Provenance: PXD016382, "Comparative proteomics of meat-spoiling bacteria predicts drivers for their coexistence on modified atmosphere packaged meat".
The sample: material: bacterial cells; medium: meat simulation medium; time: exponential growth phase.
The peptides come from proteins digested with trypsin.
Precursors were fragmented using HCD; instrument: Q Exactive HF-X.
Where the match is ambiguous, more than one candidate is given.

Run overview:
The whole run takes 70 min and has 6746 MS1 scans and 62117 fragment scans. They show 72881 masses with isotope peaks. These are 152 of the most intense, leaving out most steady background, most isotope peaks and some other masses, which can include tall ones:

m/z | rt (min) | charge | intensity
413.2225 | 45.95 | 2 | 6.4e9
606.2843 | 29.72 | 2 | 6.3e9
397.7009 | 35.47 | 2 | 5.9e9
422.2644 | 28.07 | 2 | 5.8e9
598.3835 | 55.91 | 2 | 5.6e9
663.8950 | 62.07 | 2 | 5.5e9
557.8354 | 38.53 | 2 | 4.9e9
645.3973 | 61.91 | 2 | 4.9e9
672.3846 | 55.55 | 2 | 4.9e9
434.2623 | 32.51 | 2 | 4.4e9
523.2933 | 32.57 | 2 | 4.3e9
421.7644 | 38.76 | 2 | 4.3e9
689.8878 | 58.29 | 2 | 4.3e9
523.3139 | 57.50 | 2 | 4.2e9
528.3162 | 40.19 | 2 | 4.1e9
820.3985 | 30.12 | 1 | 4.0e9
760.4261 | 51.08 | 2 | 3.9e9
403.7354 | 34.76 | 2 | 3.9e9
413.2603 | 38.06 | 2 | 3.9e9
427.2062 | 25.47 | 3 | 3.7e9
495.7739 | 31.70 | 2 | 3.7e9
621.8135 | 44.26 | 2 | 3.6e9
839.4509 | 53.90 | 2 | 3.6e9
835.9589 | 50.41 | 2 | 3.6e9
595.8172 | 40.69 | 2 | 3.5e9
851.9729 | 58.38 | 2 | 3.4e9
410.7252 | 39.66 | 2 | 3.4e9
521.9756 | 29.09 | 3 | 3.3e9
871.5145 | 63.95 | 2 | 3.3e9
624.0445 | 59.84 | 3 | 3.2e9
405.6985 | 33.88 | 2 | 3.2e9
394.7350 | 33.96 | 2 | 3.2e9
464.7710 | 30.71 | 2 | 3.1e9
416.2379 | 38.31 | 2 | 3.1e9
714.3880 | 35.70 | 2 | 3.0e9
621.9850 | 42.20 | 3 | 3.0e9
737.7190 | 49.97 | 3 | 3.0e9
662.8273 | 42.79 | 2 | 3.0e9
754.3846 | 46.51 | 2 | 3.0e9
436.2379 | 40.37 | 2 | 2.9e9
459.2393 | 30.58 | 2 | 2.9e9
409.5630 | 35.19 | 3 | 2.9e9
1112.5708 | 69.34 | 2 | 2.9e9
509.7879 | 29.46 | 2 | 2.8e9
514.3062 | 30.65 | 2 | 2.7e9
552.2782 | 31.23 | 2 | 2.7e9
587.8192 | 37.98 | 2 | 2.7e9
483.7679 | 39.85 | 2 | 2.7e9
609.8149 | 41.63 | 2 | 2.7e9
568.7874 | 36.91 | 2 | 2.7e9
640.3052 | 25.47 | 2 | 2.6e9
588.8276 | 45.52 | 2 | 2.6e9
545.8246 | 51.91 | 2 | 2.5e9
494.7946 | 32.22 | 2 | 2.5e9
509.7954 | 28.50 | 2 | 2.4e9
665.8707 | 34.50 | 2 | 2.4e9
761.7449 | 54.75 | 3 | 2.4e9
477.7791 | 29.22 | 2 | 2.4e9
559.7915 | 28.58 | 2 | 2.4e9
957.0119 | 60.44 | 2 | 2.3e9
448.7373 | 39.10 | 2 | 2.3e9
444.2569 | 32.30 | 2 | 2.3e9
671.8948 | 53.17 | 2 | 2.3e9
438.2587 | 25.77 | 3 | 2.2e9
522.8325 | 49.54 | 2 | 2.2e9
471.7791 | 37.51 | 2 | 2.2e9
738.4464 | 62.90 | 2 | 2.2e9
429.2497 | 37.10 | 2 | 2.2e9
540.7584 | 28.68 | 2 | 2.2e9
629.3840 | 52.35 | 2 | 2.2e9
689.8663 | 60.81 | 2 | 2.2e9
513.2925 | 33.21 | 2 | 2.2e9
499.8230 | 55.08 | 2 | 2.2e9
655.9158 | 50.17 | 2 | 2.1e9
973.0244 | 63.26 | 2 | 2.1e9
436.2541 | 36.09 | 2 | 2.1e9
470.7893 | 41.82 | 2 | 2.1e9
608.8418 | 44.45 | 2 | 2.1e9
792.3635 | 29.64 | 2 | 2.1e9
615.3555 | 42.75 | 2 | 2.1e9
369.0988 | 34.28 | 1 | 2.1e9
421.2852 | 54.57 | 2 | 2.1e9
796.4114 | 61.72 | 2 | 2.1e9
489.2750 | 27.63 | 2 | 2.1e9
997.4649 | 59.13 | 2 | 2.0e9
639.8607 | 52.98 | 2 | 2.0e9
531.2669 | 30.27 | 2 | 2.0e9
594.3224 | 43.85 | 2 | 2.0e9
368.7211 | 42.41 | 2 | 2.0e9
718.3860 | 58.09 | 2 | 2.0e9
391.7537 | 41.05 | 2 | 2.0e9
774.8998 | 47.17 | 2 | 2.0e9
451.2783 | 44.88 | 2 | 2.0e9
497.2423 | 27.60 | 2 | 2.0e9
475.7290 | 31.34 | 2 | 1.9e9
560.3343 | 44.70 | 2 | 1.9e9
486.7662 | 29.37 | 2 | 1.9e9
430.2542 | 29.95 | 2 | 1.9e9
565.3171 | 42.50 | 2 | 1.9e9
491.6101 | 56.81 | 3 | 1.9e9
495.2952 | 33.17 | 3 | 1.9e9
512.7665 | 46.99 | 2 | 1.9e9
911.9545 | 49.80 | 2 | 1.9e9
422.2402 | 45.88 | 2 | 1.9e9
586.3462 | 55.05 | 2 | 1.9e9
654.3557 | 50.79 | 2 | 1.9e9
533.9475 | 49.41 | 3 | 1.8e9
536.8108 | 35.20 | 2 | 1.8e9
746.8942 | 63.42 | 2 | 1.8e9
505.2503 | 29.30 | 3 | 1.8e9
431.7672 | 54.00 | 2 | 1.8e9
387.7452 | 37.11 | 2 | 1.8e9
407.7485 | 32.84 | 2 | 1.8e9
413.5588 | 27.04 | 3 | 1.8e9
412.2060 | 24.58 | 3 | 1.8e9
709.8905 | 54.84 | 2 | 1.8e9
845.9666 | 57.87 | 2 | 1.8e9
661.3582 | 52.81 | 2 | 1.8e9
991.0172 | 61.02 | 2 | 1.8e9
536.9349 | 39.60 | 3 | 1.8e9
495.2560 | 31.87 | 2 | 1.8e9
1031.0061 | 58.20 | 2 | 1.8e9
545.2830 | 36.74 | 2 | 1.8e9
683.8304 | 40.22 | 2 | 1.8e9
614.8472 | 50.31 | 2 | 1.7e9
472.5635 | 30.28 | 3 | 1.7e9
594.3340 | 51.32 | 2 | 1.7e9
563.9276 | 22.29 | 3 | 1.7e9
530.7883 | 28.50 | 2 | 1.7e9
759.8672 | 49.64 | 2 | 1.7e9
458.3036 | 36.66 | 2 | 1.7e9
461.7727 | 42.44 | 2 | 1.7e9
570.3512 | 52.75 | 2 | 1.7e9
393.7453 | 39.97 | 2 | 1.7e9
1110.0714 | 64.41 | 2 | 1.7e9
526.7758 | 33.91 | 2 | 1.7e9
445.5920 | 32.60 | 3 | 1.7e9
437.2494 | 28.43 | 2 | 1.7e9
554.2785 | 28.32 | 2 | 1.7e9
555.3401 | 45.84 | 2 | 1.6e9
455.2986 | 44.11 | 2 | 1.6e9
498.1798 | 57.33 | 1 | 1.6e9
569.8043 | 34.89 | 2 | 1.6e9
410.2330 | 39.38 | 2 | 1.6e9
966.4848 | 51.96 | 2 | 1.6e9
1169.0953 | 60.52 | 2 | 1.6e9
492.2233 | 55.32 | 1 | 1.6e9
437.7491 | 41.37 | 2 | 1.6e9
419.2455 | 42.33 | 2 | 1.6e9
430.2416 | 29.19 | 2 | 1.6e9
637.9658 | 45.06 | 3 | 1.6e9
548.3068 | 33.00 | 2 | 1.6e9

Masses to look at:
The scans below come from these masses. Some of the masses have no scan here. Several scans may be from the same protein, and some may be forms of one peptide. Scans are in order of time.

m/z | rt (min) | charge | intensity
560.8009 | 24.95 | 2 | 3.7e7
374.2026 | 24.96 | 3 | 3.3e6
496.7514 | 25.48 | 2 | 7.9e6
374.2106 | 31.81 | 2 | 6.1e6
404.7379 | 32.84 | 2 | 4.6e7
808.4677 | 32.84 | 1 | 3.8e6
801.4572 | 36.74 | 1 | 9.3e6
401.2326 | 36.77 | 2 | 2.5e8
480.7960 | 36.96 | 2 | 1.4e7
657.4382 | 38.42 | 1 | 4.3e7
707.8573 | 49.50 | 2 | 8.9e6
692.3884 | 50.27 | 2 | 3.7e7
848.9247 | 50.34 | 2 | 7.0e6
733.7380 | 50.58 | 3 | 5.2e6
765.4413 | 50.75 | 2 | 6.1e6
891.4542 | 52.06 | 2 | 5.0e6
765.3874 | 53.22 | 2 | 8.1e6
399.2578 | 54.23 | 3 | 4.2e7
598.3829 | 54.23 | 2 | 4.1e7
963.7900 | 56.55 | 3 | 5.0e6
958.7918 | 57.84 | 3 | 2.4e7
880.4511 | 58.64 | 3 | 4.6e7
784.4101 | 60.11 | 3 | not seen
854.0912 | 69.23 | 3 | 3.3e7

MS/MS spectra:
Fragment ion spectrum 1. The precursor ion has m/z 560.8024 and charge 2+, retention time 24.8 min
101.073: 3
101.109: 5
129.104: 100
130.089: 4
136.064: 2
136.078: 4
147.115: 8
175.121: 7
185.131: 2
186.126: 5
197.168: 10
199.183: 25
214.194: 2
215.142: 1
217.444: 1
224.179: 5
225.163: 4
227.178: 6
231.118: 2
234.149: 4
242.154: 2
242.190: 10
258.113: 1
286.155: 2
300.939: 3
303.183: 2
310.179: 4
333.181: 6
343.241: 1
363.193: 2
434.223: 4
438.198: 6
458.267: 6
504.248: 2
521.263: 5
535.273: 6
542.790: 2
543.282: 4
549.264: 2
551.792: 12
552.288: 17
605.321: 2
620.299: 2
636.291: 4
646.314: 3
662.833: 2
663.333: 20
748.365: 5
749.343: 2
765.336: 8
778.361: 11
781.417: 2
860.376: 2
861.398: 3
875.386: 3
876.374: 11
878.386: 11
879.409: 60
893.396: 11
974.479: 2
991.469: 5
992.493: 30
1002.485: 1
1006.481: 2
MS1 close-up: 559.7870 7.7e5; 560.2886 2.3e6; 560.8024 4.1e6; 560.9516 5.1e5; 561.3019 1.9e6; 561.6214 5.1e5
Labelled peaks:
ion	m/z
y7	879.409
y8	992.493
y5	663.333
prec-NH3²⁺	552.288
prec-H2O²⁺	551.792
y6	778.361
b2	242.190
y1	175.121
y4	535.273
b4	458.267
a1	101.109
b2-H2O	224.179
b2-NH3	225.163
y3	434.223
y7-H2O	861.398
Imm-Q	101.073
y2	303.183
a2	214.194
y8-H2O	974.479
y2-NH3	286.155
int. LT	215.142
b3	343.241
Candidates:
1) KLTDQTMQR	confident, 99%
From: ArsR family transcriptional regulator (CKN69_00405, A0A5F0N5Z0)
Looks chimeric with: IIQEDGTESK/2 at m/z 560.29, with y1 147.115, b2 227.178, y2 234.149, y3 363.193, y5 521.263, y6 636.291, y7 765.336, y8 893.396, y9 1006.481

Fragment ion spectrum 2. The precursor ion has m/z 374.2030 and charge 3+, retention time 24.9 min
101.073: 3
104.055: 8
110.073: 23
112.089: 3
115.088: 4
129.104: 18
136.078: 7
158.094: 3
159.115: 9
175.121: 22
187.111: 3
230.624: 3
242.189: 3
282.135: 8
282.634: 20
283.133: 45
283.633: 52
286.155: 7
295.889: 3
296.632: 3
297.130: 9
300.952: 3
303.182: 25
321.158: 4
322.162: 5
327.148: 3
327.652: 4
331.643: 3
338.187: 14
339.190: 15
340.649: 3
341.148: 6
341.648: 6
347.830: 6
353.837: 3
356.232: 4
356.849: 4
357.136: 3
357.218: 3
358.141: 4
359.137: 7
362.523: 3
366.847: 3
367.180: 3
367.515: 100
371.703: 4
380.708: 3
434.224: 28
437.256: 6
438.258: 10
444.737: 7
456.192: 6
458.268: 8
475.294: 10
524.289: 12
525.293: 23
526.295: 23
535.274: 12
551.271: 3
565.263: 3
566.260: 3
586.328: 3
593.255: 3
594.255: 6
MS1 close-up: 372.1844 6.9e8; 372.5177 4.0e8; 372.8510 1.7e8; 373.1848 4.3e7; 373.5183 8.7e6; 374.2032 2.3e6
The same neutral mass as scan 1, at another charge and at about the same time. Shared peaks include that scan's b2, b4, y1, y2, y3 and y4.
Labelled peaks:
ion	m/z
y3	434.224
y2	303.182
y1	175.121
y4	535.274
b4	458.268
Imm-M	104.055
y2-NH3	286.155
Imm-R-NH3	112.089
b2	242.189
y1-NH3	158.094
Imm-Q	101.073
b5	586.328
Candidates:
1) KLTDQTMQR	confident, 99%
From: ArsR family transcriptional regulator (CKN69_00405, A0A5F0N5Z0)

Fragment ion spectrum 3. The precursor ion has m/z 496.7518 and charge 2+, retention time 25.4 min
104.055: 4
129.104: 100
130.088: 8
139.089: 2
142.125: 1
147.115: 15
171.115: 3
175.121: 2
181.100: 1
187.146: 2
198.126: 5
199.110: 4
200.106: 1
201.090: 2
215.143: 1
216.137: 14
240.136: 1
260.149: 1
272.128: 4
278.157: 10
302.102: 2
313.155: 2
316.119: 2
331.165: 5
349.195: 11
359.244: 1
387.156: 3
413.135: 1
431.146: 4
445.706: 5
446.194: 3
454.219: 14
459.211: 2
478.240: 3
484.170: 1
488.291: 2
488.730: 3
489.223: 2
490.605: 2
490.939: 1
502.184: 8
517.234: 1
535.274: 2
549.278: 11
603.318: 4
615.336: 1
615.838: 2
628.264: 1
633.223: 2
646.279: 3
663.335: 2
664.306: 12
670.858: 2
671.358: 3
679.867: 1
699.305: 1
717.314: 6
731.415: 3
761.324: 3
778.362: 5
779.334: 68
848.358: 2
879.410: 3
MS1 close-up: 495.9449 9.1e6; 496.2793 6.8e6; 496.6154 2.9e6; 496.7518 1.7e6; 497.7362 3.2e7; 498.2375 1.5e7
Against scan 1, this peptide measures about 128.10 Da lighter. Recurring here: that scan's y1, y4, y5, y6 and y7. Shifted by that mass: that scan's b3 to 215.143 (b2 here).
Labelled peaks:
ion	m/z
y6	778.362
Imm-M	104.055
y7	879.410
y1	175.121
a2	187.146
y5	663.335
y4	535.274
b2	215.143
Candidates:
1) LTDQTMQR	fairly confident, 90%
From: ArsR family transcriptional regulator (CKN69_00405, A0A5F0N5Z0)
Looks chimeric with: KQAQEAVKDEAIR/3 at m/z 495.95, with y3 359.244, y4 488.291, y5 603.318, y6 731.415

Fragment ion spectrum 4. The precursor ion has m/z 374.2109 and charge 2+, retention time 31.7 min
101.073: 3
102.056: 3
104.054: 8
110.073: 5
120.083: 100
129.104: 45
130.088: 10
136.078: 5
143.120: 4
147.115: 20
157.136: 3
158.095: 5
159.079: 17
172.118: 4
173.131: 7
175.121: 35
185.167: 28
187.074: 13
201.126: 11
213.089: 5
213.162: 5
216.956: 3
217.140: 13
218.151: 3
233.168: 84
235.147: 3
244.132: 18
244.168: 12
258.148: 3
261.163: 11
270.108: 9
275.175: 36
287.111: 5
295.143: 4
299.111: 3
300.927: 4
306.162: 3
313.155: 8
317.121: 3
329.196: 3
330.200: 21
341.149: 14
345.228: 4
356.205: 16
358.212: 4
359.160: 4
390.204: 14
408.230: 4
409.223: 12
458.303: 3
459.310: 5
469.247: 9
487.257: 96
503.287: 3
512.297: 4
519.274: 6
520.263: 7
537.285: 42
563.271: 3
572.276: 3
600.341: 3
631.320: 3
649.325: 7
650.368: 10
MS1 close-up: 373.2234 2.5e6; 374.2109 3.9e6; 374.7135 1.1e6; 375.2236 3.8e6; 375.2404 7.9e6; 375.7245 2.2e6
Labelled peaks:
ion	m/z
Imm-F	120.083
y5	487.257
a2	233.168
y1-H2O	129.104
y3	275.175
y1	147.115
y5²⁺	244.132
y4	390.204
int. PDGA	341.149
y2-NH3	201.126
b2	261.163
y1-NH3	130.088
y5-H2O	469.247
int. PD	213.089
y6	600.341
y3-NH3	258.148
y2	218.151
Candidates:
1) FLPDGAK	confident, 99%
From: NAD(P)-dependent oxidoreductase (CKN69_07345, A0A7Z8G4B1)

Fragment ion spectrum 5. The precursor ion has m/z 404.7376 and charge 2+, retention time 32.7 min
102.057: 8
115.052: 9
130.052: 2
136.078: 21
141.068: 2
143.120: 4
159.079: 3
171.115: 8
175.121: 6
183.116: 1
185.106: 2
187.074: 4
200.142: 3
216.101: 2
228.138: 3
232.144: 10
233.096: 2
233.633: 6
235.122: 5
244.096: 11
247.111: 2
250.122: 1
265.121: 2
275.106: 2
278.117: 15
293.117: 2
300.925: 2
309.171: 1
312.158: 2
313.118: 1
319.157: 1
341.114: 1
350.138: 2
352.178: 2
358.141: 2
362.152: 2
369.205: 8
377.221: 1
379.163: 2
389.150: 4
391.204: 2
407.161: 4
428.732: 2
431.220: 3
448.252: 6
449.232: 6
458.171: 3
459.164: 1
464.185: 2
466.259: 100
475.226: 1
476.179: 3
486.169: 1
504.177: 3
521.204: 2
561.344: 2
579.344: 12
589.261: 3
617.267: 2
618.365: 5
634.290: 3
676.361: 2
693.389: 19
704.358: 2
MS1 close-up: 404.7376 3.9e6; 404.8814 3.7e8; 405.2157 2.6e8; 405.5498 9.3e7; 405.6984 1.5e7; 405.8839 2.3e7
Labelled peaks:
ion	m/z
Imm-Y	136.078
y5	579.344
b2	159.079
b2-H2O	141.068
Candidates:
1) TGAYVIGK	fairly confident, 85%
From: NAD(P)-dependent oxidoreductase (CKN69_07345, A0A7Z8G4B1)

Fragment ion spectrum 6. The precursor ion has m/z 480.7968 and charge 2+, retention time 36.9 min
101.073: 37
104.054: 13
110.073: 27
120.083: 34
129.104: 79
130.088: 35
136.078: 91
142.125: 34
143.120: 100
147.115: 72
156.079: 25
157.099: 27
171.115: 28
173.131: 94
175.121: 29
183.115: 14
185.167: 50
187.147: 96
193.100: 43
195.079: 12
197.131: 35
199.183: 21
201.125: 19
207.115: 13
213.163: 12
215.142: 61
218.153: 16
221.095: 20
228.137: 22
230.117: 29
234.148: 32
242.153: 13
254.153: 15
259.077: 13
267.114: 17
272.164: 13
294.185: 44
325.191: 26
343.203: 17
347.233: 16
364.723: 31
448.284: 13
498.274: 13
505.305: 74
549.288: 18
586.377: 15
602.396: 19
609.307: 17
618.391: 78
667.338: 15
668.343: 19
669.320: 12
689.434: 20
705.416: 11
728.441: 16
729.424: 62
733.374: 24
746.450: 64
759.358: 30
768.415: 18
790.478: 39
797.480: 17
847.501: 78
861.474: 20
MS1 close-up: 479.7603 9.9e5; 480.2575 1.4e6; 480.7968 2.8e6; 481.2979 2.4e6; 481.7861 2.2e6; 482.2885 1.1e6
Labelled peaks:
ion	m/z
a2	187.147
y1-H2O	129.104
y6	618.391
y8	847.501
y5	505.305
y1	147.115
y7	746.450
y7-NH3	729.424
b2	215.142
Imm-Q	101.073
b2-H2O	197.131
y1-NH3	130.088
y2	234.148
y7-H2O²⁺	364.723
b3-H2O	325.191
b3	343.203
y3	347.233
y7-H2O	728.441
int. LGT-H2O	254.153
y4	448.284
int. LGT	272.164
Candidates:
1) ITQLGTLSK	confident, 99%
From: Mevalonate kinase (mvk, A0AAW8R9G5)

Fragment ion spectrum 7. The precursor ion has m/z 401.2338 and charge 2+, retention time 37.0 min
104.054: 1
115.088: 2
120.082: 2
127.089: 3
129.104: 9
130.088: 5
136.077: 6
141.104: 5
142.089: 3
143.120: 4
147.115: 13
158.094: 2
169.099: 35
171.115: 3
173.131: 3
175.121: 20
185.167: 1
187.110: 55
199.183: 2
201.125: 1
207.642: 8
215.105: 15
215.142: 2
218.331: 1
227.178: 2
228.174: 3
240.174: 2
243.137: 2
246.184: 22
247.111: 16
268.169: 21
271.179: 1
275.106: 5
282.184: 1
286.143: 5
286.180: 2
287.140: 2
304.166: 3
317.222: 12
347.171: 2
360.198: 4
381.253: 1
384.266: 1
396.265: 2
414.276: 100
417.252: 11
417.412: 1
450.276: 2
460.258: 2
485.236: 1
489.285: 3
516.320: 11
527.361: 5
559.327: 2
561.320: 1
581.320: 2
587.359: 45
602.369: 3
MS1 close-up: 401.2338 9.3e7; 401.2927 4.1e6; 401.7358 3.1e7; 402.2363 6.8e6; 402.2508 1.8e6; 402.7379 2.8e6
Labelled peaks:
ion	m/z
a2	187.110
y5	587.359
y1	175.121
b2	215.105
y3	417.252
y4	516.320
b3	286.143
y2	304.166
y2-NH3	287.140
y1-NH3	158.094
Candidates:
1) DVAVLER	fairly confident, 95%
From: NAD(P)-dependent oxidoreductase (CKN69_07345, A0A7Z8G4B1)

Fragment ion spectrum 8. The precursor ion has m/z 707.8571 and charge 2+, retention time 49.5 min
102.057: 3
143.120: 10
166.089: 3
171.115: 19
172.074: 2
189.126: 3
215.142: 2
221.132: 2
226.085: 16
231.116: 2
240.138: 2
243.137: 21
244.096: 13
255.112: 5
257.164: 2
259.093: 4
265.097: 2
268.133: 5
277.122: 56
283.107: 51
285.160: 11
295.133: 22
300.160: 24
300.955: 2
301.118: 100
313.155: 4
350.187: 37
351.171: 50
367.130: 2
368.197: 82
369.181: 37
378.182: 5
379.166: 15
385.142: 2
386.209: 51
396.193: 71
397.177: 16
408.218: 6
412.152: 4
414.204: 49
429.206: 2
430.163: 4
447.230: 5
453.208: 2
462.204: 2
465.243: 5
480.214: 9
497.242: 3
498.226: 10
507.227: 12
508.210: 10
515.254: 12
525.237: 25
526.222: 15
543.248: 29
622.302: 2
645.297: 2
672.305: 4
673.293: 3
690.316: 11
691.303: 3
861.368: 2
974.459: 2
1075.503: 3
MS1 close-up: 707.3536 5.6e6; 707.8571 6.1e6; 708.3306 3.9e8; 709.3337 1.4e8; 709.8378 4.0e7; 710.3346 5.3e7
Labelled peaks:
ion	m/z
b2	171.115
a2	143.120
y8	1075.503
y6	861.368
y7	974.459
y10²⁺	622.302
Candidates:
1) IGPATLDC(cam)TFYR via the M+1 peak	doubtful, 35%
From: Mevalonate kinase (mvk, A0AAW8R9G5), if the peptide is right

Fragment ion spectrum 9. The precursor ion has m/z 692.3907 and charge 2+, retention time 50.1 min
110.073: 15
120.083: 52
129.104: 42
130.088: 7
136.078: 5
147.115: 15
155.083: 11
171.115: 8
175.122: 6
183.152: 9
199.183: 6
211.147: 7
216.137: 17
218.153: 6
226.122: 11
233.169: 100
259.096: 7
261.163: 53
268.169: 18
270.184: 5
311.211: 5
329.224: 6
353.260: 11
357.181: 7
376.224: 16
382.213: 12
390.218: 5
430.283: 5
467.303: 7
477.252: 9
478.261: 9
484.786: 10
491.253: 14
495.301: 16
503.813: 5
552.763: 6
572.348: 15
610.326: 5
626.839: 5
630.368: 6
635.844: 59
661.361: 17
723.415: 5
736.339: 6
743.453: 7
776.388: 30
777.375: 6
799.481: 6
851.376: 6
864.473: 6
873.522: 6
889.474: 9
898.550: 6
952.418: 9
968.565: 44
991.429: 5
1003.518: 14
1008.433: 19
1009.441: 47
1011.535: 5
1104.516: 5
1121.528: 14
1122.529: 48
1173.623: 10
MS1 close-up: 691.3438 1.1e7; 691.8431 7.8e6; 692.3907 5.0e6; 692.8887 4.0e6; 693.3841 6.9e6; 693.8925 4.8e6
Labelled peaks: -
Candidates: not identified

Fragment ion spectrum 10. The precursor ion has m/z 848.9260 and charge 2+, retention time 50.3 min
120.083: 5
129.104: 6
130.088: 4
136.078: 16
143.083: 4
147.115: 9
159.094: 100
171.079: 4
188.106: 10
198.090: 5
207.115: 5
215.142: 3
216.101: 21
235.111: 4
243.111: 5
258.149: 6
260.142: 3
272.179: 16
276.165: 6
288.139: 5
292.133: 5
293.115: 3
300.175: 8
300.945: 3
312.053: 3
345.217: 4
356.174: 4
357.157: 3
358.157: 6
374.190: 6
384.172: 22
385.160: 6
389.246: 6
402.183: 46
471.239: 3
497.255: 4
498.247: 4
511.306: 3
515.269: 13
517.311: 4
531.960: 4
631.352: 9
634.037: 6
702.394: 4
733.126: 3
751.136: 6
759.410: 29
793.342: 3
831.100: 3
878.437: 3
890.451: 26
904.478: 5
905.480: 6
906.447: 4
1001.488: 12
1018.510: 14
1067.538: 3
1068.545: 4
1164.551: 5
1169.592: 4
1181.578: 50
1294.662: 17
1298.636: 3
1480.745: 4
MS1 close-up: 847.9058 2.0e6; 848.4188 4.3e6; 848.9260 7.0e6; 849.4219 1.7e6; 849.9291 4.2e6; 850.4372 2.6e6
Labelled peaks:
ion	m/z
Imm-W	159.094
y10	1181.578
b3	402.183
y7	759.410
y8	890.451
b3-H2O	384.172
b2	216.101
y11	1294.662
Imm-Y	136.078
int. WI-CO	272.179
y9	1018.510
b4	515.269
y9-NH3	1001.488
a2	188.106
y1	147.115
y5	631.352
int. WI	300.175
y1-H2O	129.104
a3	374.190
y2-H2O	258.149
y3	389.246
b3-NH3	385.160
int. YQ	292.133
b2-H2O	198.090
int. TW	288.139
y10-NH3	1164.551
int. NQ	243.111
y6	702.394
y1-NH3	130.088
b4-H2O	497.255
y12	1480.745
y4	517.311
b4-NH3	498.247
int. TW-CO	260.142
Candidates:
1) NTWIYQMGANQIEK via the M+1 peak	confident, 99%
From: Mevalonate kinase (mvk, A0AAW8R9G5)

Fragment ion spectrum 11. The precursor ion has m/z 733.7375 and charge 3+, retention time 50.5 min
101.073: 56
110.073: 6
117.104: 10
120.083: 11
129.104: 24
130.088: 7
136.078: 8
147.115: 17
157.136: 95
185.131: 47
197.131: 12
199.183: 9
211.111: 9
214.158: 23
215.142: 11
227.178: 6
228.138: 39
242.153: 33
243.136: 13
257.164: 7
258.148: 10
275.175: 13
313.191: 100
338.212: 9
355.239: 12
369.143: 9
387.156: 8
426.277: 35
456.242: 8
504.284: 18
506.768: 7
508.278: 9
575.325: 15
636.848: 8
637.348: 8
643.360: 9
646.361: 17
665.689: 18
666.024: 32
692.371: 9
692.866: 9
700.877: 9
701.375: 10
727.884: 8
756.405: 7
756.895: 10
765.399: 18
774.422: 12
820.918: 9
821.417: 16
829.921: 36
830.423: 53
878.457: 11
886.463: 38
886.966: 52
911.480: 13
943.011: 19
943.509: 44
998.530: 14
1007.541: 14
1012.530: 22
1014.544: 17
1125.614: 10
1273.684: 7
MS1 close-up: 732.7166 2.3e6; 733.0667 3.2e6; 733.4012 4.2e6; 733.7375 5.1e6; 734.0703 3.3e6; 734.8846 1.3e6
Labelled peaks:
ion	m/z
b3	313.191
a2	157.136
Imm-Q	101.073
y14²⁺ iso1	830.423
y15²⁺ iso1	886.966
b2	185.131
y16²⁺ iso1	943.509
y15²⁺	886.463
y14²⁺	829.921
b4	426.277
int. IQ	242.153
y1-H2O	129.104
int. IQ-CO	214.158
y9	1012.530
y16²⁺	943.011
y13²⁺	765.399
y4	504.284
y6	646.361
y1	147.115
y14-H2O²⁺ iso1	821.417
y5	575.325
y17-NH3²⁺	998.530
y2	275.175
y8	911.480
int. IE	243.136
int. IQL	355.239
y7	774.422
int. IT-H2O	197.131
Imm-F	120.083
int. IT	215.142
y10	1125.614
y2-NH3	258.148
y12²⁺ iso1	701.375
int. EEQ-H2O	369.143
y12-NH3²⁺ iso1	692.866
int. LI-CO	199.183
y12-NH3²⁺	692.371
y12²⁺	700.877
y14-H2O²⁺	820.918
int. EEQ	387.156
y8²⁺	456.242
y11²⁺ iso1	637.348
y11²⁺	636.848
y7-H2O	756.405
y2-H2O	257.164
y1-NH3	130.088
y9²⁺	506.768
int. LI	227.178
Imm-H	110.073
Candidates:
1) AIQLIEEQFITHQAATQQK via the M+2 peak	confident, 99%
From: Mevalonate kinase (mvk, A0AAW8R9G5)

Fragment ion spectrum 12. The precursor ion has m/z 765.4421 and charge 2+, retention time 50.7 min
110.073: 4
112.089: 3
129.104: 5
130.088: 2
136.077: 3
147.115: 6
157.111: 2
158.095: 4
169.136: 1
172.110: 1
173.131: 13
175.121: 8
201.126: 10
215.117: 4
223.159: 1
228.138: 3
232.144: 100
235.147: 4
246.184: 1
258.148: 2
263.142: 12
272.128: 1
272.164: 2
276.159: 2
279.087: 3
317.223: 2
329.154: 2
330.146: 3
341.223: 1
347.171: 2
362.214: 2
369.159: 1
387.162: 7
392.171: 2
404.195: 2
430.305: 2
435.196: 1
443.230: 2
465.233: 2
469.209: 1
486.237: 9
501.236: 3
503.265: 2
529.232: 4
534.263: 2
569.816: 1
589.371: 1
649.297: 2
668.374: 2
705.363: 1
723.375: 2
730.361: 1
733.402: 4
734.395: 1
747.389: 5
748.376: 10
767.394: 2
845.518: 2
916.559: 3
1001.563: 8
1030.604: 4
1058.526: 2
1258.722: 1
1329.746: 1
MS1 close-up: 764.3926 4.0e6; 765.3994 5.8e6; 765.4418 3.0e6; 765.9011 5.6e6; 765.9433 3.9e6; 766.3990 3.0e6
Labelled peaks:
ion	m/z
y1	147.115
y1-H2O	129.104
y10	1030.604
y9	916.559
y8	845.518
y1-NH3	130.088
y4	430.305
y3	317.223
a3	272.164
y2	246.184
Candidates:
1) GIESLNANTTVLAVK	fairly confident, 90%
From: Transporter substrate-binding domain-containing protein (RAK27_00100, A0AAW9JKJ9)

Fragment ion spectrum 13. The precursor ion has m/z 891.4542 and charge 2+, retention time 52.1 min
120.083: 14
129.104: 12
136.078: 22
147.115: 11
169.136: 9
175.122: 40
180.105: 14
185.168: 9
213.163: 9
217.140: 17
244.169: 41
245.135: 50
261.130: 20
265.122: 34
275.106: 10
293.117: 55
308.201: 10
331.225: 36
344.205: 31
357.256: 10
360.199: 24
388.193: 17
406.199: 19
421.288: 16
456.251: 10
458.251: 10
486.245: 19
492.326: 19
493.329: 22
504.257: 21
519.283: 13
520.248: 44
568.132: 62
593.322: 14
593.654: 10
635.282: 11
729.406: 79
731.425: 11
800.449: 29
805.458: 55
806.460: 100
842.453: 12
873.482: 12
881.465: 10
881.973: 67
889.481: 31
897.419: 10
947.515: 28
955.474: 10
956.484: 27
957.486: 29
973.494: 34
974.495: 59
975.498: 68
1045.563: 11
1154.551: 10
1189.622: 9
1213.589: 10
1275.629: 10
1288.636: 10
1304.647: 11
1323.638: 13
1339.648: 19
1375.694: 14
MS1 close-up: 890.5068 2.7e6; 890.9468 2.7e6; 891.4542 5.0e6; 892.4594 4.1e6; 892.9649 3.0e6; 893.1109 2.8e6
Labelled peaks:
ion	m/z
b2	245.135
y4	520.248
b3	344.205
Imm-Y	136.078
y13	1339.648
a2	217.140
y1-H2O	129.104
y5	635.282
y1	147.115
y7	897.419
y4-CH4SO	456.251
y10	1154.551
Candidates:
1) LMVVGGAGSLYVDPEM(ox)K	fairly confident, 90%
From: NAD(P)-dependent oxidoreductase (CKN69_07345, A0A7Z8G4B1)
Looks chimeric with: EYIADNQFAPGSMLPK/2 at m/z 890.94, with y2 244.169, b2 293.117, y3 357.256, y7 729.406, y8 800.449, y9 947.515, y11 1189.622, y12 1304.647, y13 1375.694

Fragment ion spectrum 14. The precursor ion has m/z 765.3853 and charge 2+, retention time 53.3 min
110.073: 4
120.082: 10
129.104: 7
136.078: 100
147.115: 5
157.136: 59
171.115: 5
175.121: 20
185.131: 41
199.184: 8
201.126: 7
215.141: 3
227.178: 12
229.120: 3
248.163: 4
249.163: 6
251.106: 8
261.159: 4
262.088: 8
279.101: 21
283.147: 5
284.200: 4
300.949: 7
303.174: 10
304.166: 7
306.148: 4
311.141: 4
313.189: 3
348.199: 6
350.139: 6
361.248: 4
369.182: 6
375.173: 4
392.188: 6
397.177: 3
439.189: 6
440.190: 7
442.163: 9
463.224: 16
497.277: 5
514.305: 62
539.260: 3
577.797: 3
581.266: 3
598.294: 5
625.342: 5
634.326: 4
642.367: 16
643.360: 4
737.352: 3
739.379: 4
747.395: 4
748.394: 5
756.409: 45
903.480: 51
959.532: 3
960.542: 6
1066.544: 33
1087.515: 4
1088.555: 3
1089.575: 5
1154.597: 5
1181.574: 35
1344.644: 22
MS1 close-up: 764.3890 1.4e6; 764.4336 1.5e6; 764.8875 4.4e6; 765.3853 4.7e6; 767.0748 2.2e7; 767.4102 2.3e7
Labelled peaks:
ion	m/z
Imm-Y	136.078
y4	514.305
a2	157.136
y7	903.480
y6	756.409
b2	185.131
y9	1181.574
y8	1066.544
y10	1344.644
int. YD	279.101
y1	175.121
y5	642.367
b4	463.224
Imm-F	120.082
int. YDY	442.163
int. YD-CO	251.106
y2	304.166
b3	348.199
int. LYD	392.188
int. YF-CO	283.147
y4-NH3	497.277
y5-NH3	625.342
y6-NH3	739.379
int. YF	311.141
Candidates:
1) ALYDYFNQPLER via the M+1 peak	confident, 99%
From: Mevalonate kinase (mvk, A0AAW8R9G5)

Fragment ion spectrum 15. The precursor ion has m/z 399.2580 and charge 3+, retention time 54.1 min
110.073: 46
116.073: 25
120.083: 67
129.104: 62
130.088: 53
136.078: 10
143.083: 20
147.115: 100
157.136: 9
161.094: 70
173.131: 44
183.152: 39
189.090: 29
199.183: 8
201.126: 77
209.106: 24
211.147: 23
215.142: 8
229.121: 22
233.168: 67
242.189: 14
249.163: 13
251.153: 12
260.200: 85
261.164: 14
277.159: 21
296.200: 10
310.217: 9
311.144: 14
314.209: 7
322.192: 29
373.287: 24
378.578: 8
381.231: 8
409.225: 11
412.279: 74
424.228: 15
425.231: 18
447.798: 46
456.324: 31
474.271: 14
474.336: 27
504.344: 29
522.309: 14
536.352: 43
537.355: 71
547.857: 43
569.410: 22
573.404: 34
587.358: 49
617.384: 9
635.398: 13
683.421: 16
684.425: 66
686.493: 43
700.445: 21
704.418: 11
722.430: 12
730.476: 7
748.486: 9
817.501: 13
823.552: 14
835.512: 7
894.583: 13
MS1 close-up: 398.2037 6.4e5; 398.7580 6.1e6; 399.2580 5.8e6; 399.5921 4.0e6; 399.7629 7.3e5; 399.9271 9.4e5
Labelled peaks:
ion	m/z
y1	147.115
y2	260.200
int. SL	201.126
y7²⁺	412.279
a2	161.094
y1-H2O	129.104
y1-NH3	130.088
y8²⁺	447.798
Imm-H	110.073
int. SL-CO	173.131
y6	686.493
y10²⁺	547.857
y5	573.404
y4-H2O	456.324
y9²⁺	504.344
b2	189.090
int. LAH	322.192
y4	474.336
int. AH	209.106
y3	373.287
y7	823.552
y2-H2O	242.189
y8	894.583
b7	722.430
int. HL	251.153
int. SLAH	409.225
b7-H2O	704.418
int. LVT-H2O	296.200
int. TL	215.142
int. LVT	314.209
Candidates:
1) TSLAHLVTLLK	confident, 99%
From: NAD(P)-dependent oxidoreductase (CKN69_07345, A0A7Z8G4B1)

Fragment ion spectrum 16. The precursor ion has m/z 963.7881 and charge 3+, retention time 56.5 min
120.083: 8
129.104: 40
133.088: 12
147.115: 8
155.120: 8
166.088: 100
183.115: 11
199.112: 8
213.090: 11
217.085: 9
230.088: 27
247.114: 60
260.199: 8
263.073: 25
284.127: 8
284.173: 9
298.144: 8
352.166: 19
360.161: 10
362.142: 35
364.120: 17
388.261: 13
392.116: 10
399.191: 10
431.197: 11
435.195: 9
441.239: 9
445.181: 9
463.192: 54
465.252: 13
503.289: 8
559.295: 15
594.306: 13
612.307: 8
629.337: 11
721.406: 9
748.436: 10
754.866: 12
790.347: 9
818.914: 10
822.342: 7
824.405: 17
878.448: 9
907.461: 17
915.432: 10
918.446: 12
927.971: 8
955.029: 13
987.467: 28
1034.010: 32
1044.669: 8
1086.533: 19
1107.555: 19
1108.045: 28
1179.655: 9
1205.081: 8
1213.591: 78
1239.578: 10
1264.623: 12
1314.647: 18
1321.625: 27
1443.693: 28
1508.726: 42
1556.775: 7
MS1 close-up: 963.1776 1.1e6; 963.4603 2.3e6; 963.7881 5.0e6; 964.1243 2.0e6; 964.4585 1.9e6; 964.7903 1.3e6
Labelled peaks:
ion	m/z
y22²⁺	1213.591
b2	247.114
b4	463.192
y14	1508.726
y1-H2O	129.104
b3	362.142
y19²⁺	1034.010
y24²⁺	1321.625
y20²⁺	1107.555
y8	907.461
int. M(ox)DT	364.120
int. PDAFK	559.295
y3	388.261
y14²⁺	754.866
b2-CH4SO	183.115
int. FPDA	431.197
b4-CH4SO	399.191
y15²⁺	818.914
y11	1239.578
int. PDF	360.161
b4-H2O	445.181
a4	435.195
Imm-F	120.083
y1	147.115
int. PDA	284.127
y22-NH3²⁺	1205.081
y4	503.289
y2	260.199
b3-CH4SO	298.144
y17²⁺	927.971
b7	822.342
Candidates:
1) VM(ox)DTPDFPDAFKPTASNMGEAFDQLK via the M+1 peak	confident, 99%
From: NAD(P)-dependent oxidoreductase (CKN69_07345, A0A7Z8G4B1)

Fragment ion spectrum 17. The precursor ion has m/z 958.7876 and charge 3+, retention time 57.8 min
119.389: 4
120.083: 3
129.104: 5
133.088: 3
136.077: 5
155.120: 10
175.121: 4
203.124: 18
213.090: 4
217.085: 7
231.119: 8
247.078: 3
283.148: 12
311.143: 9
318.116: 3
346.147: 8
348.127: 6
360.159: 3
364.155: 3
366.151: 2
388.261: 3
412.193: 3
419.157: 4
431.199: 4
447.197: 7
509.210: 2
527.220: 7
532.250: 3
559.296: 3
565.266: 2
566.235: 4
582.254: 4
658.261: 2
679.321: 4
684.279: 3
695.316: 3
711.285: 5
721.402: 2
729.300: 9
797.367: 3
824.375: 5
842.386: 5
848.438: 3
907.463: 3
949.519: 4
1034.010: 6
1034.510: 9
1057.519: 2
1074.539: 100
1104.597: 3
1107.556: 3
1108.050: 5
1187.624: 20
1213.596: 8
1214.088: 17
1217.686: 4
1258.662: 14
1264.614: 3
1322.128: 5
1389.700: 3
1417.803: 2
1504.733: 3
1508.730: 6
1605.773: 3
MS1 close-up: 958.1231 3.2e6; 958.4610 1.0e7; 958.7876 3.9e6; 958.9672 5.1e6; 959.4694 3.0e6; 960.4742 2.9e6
Labelled peaks:
ion	m/z
a2	203.124
y22²⁺ iso1	1214.088
y19²⁺ iso1	1034.510
y22²⁺	1213.596
b3	346.147
b2	231.119
b4	447.197
y14	1508.730
y19²⁺	1034.010
y1-H2O	129.104
y8	907.463
Imm-F	120.083
y3	388.261
y6	721.402
Candidates:
1) VMDTPDFPDAFKPTASNMGEAFDQLK via the M+2 peak	tentative, 50%
2) VMDTPDFPDAFKPTASN(deam)MGEAFDQLK via the M+1 peak	tentative, 40%
The 1 Da shift has two readings: isotope or deamidation.
From: NAD(P)-dependent oxidoreductase (CKN69_07345, A0A7Z8G4B1)

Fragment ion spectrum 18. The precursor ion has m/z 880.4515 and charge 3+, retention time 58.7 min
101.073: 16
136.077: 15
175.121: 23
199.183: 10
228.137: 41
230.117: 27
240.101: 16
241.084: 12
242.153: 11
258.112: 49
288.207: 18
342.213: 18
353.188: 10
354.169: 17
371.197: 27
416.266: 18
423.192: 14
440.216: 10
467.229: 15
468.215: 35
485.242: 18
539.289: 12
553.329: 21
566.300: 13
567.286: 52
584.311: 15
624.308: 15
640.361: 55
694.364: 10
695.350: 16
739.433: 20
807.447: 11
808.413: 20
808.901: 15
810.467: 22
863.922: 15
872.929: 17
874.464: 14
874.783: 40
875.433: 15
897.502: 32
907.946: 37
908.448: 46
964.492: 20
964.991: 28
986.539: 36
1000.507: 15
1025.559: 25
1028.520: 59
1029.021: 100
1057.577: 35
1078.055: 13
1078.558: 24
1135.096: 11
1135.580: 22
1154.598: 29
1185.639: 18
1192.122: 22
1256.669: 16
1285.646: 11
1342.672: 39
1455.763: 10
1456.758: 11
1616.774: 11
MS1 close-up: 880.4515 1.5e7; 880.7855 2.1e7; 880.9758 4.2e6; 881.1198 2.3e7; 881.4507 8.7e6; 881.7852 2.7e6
Labelled peaks:
ion	m/z
y19²⁺ iso1	1029.021
y19²⁺	1028.520
y5	640.361
b5-NH3	567.286
b2	258.112
y16²⁺ iso1	908.448
int. LN	228.137
prec-NH3³⁺	874.783
y12	1342.672
y16²⁺	907.946
b4-NH3	468.215
y8	897.502
y10	1154.598
y17²⁺ iso1	964.991
b3	371.197
a2	230.117
y9	1025.559
y20²⁺ iso1	1078.558
y1	175.121
y7	810.467
y4	553.329
y17²⁺	964.492
y6	739.433
y2	288.207
y3	416.266
b4	485.242
b3-NH3	354.169
b7-NH3	695.350
a1	101.073
b2-H2O	240.101
y15-NH3²⁺	863.922
b5	584.311
b6-NH3	624.308
b4-H2O	467.229
b5-H2O	566.300
y20²⁺	1078.055
b2-NH3	241.084
b8-H2O	807.447
y11	1285.646
int. QL	242.153
y13 iso1	1456.758
b7-H2O	694.364
y13	1455.763
b3-H2O	353.188
Candidates:
1) QELNVGAIAQC(cam)LGMEQSAVSHQLR	confident, 99%
From: ArsR family transcriptional regulator (CKN69_00405, A0A5F0N5Z0)

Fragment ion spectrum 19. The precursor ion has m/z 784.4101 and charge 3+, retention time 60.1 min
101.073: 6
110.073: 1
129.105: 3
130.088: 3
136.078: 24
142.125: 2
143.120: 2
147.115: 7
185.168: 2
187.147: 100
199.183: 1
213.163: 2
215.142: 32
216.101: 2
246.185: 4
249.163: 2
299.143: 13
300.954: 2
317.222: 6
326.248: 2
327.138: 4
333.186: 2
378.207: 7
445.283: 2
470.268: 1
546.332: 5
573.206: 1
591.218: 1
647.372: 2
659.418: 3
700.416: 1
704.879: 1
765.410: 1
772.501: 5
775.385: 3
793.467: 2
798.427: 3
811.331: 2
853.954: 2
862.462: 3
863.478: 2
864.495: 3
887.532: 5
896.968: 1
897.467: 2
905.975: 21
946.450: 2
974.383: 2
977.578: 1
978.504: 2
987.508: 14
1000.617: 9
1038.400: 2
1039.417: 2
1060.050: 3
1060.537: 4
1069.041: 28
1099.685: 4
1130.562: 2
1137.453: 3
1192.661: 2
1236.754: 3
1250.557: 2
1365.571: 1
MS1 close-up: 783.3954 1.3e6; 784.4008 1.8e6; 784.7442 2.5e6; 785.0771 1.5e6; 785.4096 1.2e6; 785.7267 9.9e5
Labelled peaks:
ion	m/z
a2	187.147
b2	215.142
y18²⁺	1069.041
Imm-Y	136.078
y16²⁺	905.975
y17²⁺	987.508
int. YY-CO	299.143
y9	1000.617
b3	378.207
y1	147.115
y3	317.222
Imm-Q	101.073
y5	546.332
y8	887.532
y7	772.501
y10	1099.685
int. YY	327.138
y2	246.185
y18-NH3²⁺	1060.537
y1-H2O	129.105
y11	1236.754
y14²⁺	798.427
y6	659.418
y15²⁺	862.462
y1-NH3	130.088
y4	445.283
int. VL-CO	185.168
y16-NH3²⁺	897.467
int. VL	213.163
y17-H2O²⁺	978.504
int. SQ	216.101
Imm-H	110.073
y16-H2O²⁺	896.968
Candidates:
1) TIYYSQDDEHVLDLLTQAVK	confident, 99%
From: ArsR family transcriptional regulator (CKN69_00405, A0A5F0N5Z0)

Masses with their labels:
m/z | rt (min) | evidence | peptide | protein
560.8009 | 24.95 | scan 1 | KLTDQTMQR | ArsR family transcriptional regulator (A0A5F0N5Z0)
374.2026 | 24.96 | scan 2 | KLTDQTMQR | ArsR family transcriptional regulator (A0A5F0N5Z0)
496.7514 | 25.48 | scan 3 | LTDQTMQR | ArsR family transcriptional regulator (A0A5F0N5Z0)
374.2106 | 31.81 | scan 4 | FLPDGAK | NAD(P)-dependent oxidoreductase (A0A7Z8G4B1)
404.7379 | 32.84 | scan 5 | TGAYVIGK | NAD(P)-dependent oxidoreductase (A0A7Z8G4B1)
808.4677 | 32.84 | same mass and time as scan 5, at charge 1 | TGAYVIGK | NAD(P)-dependent oxidoreductase (A0A7Z8G4B1)
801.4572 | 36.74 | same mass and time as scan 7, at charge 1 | DVAVLER | NAD(P)-dependent oxidoreductase (A0A7Z8G4B1)
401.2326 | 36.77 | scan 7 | DVAVLER | NAD(P)-dependent oxidoreductase (A0A7Z8G4B1)
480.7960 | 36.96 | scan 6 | ITQLGTLSK | mvk
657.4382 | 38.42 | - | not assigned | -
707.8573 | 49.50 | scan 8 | IGPATLDC(cam)TFYR via the M+1 peak (only a guess) | mvk, if the peptide is right
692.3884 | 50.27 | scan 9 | not assigned | -
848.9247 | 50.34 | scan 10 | NTWIYQMGANQIEK via the M+1 peak | mvk
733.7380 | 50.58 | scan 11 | AIQLIEEQFITHQAATQQK via the M+2 peak | mvk
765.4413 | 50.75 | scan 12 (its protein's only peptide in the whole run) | GIESLNANTTVLAVK | Transporter substrate-binding domain-containing protein (A0AAW9JKJ9) (rests on one peptide)
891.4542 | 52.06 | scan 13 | LMVVGGAGSLYVDPEM(ox)K | NAD(P)-dependent oxidoreductase (A0A7Z8G4B1)
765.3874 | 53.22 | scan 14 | ALYDYFNQPLER via the M+1 peak | mvk
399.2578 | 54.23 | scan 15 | TSLAHLVTLLK | NAD(P)-dependent oxidoreductase (A0A7Z8G4B1)
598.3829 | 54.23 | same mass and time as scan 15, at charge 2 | TSLAHLVTLLK | NAD(P)-dependent oxidoreductase (A0A7Z8G4B1)
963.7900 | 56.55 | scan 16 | VM(ox)DTPDFPDAFKPTASNMGEAFDQLK via the M+1 peak | NAD(P)-dependent oxidoreductase (A0A7Z8G4B1)
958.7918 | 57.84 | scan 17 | VMDTPDFPDAFKPTASNMGEAFDQLK via the M+2 peak (uncertain) | NAD(P)-dependent oxidoreductase (A0A7Z8G4B1)
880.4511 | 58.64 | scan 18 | QELNVGAIAQC(cam)LGMEQSAVSHQLR | ArsR family transcriptional regulator (A0A5F0N5Z0)
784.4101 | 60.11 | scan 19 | TIYYSQDDEHVLDLLTQAVK | ArsR family transcriptional regulator (A0A5F0N5Z0)
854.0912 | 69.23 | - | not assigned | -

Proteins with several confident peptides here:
- Scans 1, 2, 3, 18 and 19: 4 peptides of ArsR family transcriptional regulator (CKN69_00405, A0A5F0N5Z0). These scans cover residues 7-15, 38-61 and 77-96 of its 102 residues.
- Scans 4, 5, 7, 13, 15, 16 and 17: 6 peptides of NAD(P)-dependent oxidoreductase (CKN69_07345, A0A7Z8G4B1). These scans cover residues 41-47, 79-89, 96-112, 115-140 and 156-170 of its 211 residues.
- Scans 6, 10, 11 and 14: 4 peptides of Mevalonate kinase (mvk, A0AAW8R9G5). These scans cover residues 117-128, 193-220 and 305-318 of its 318 residues. Scan 8 may belong here too.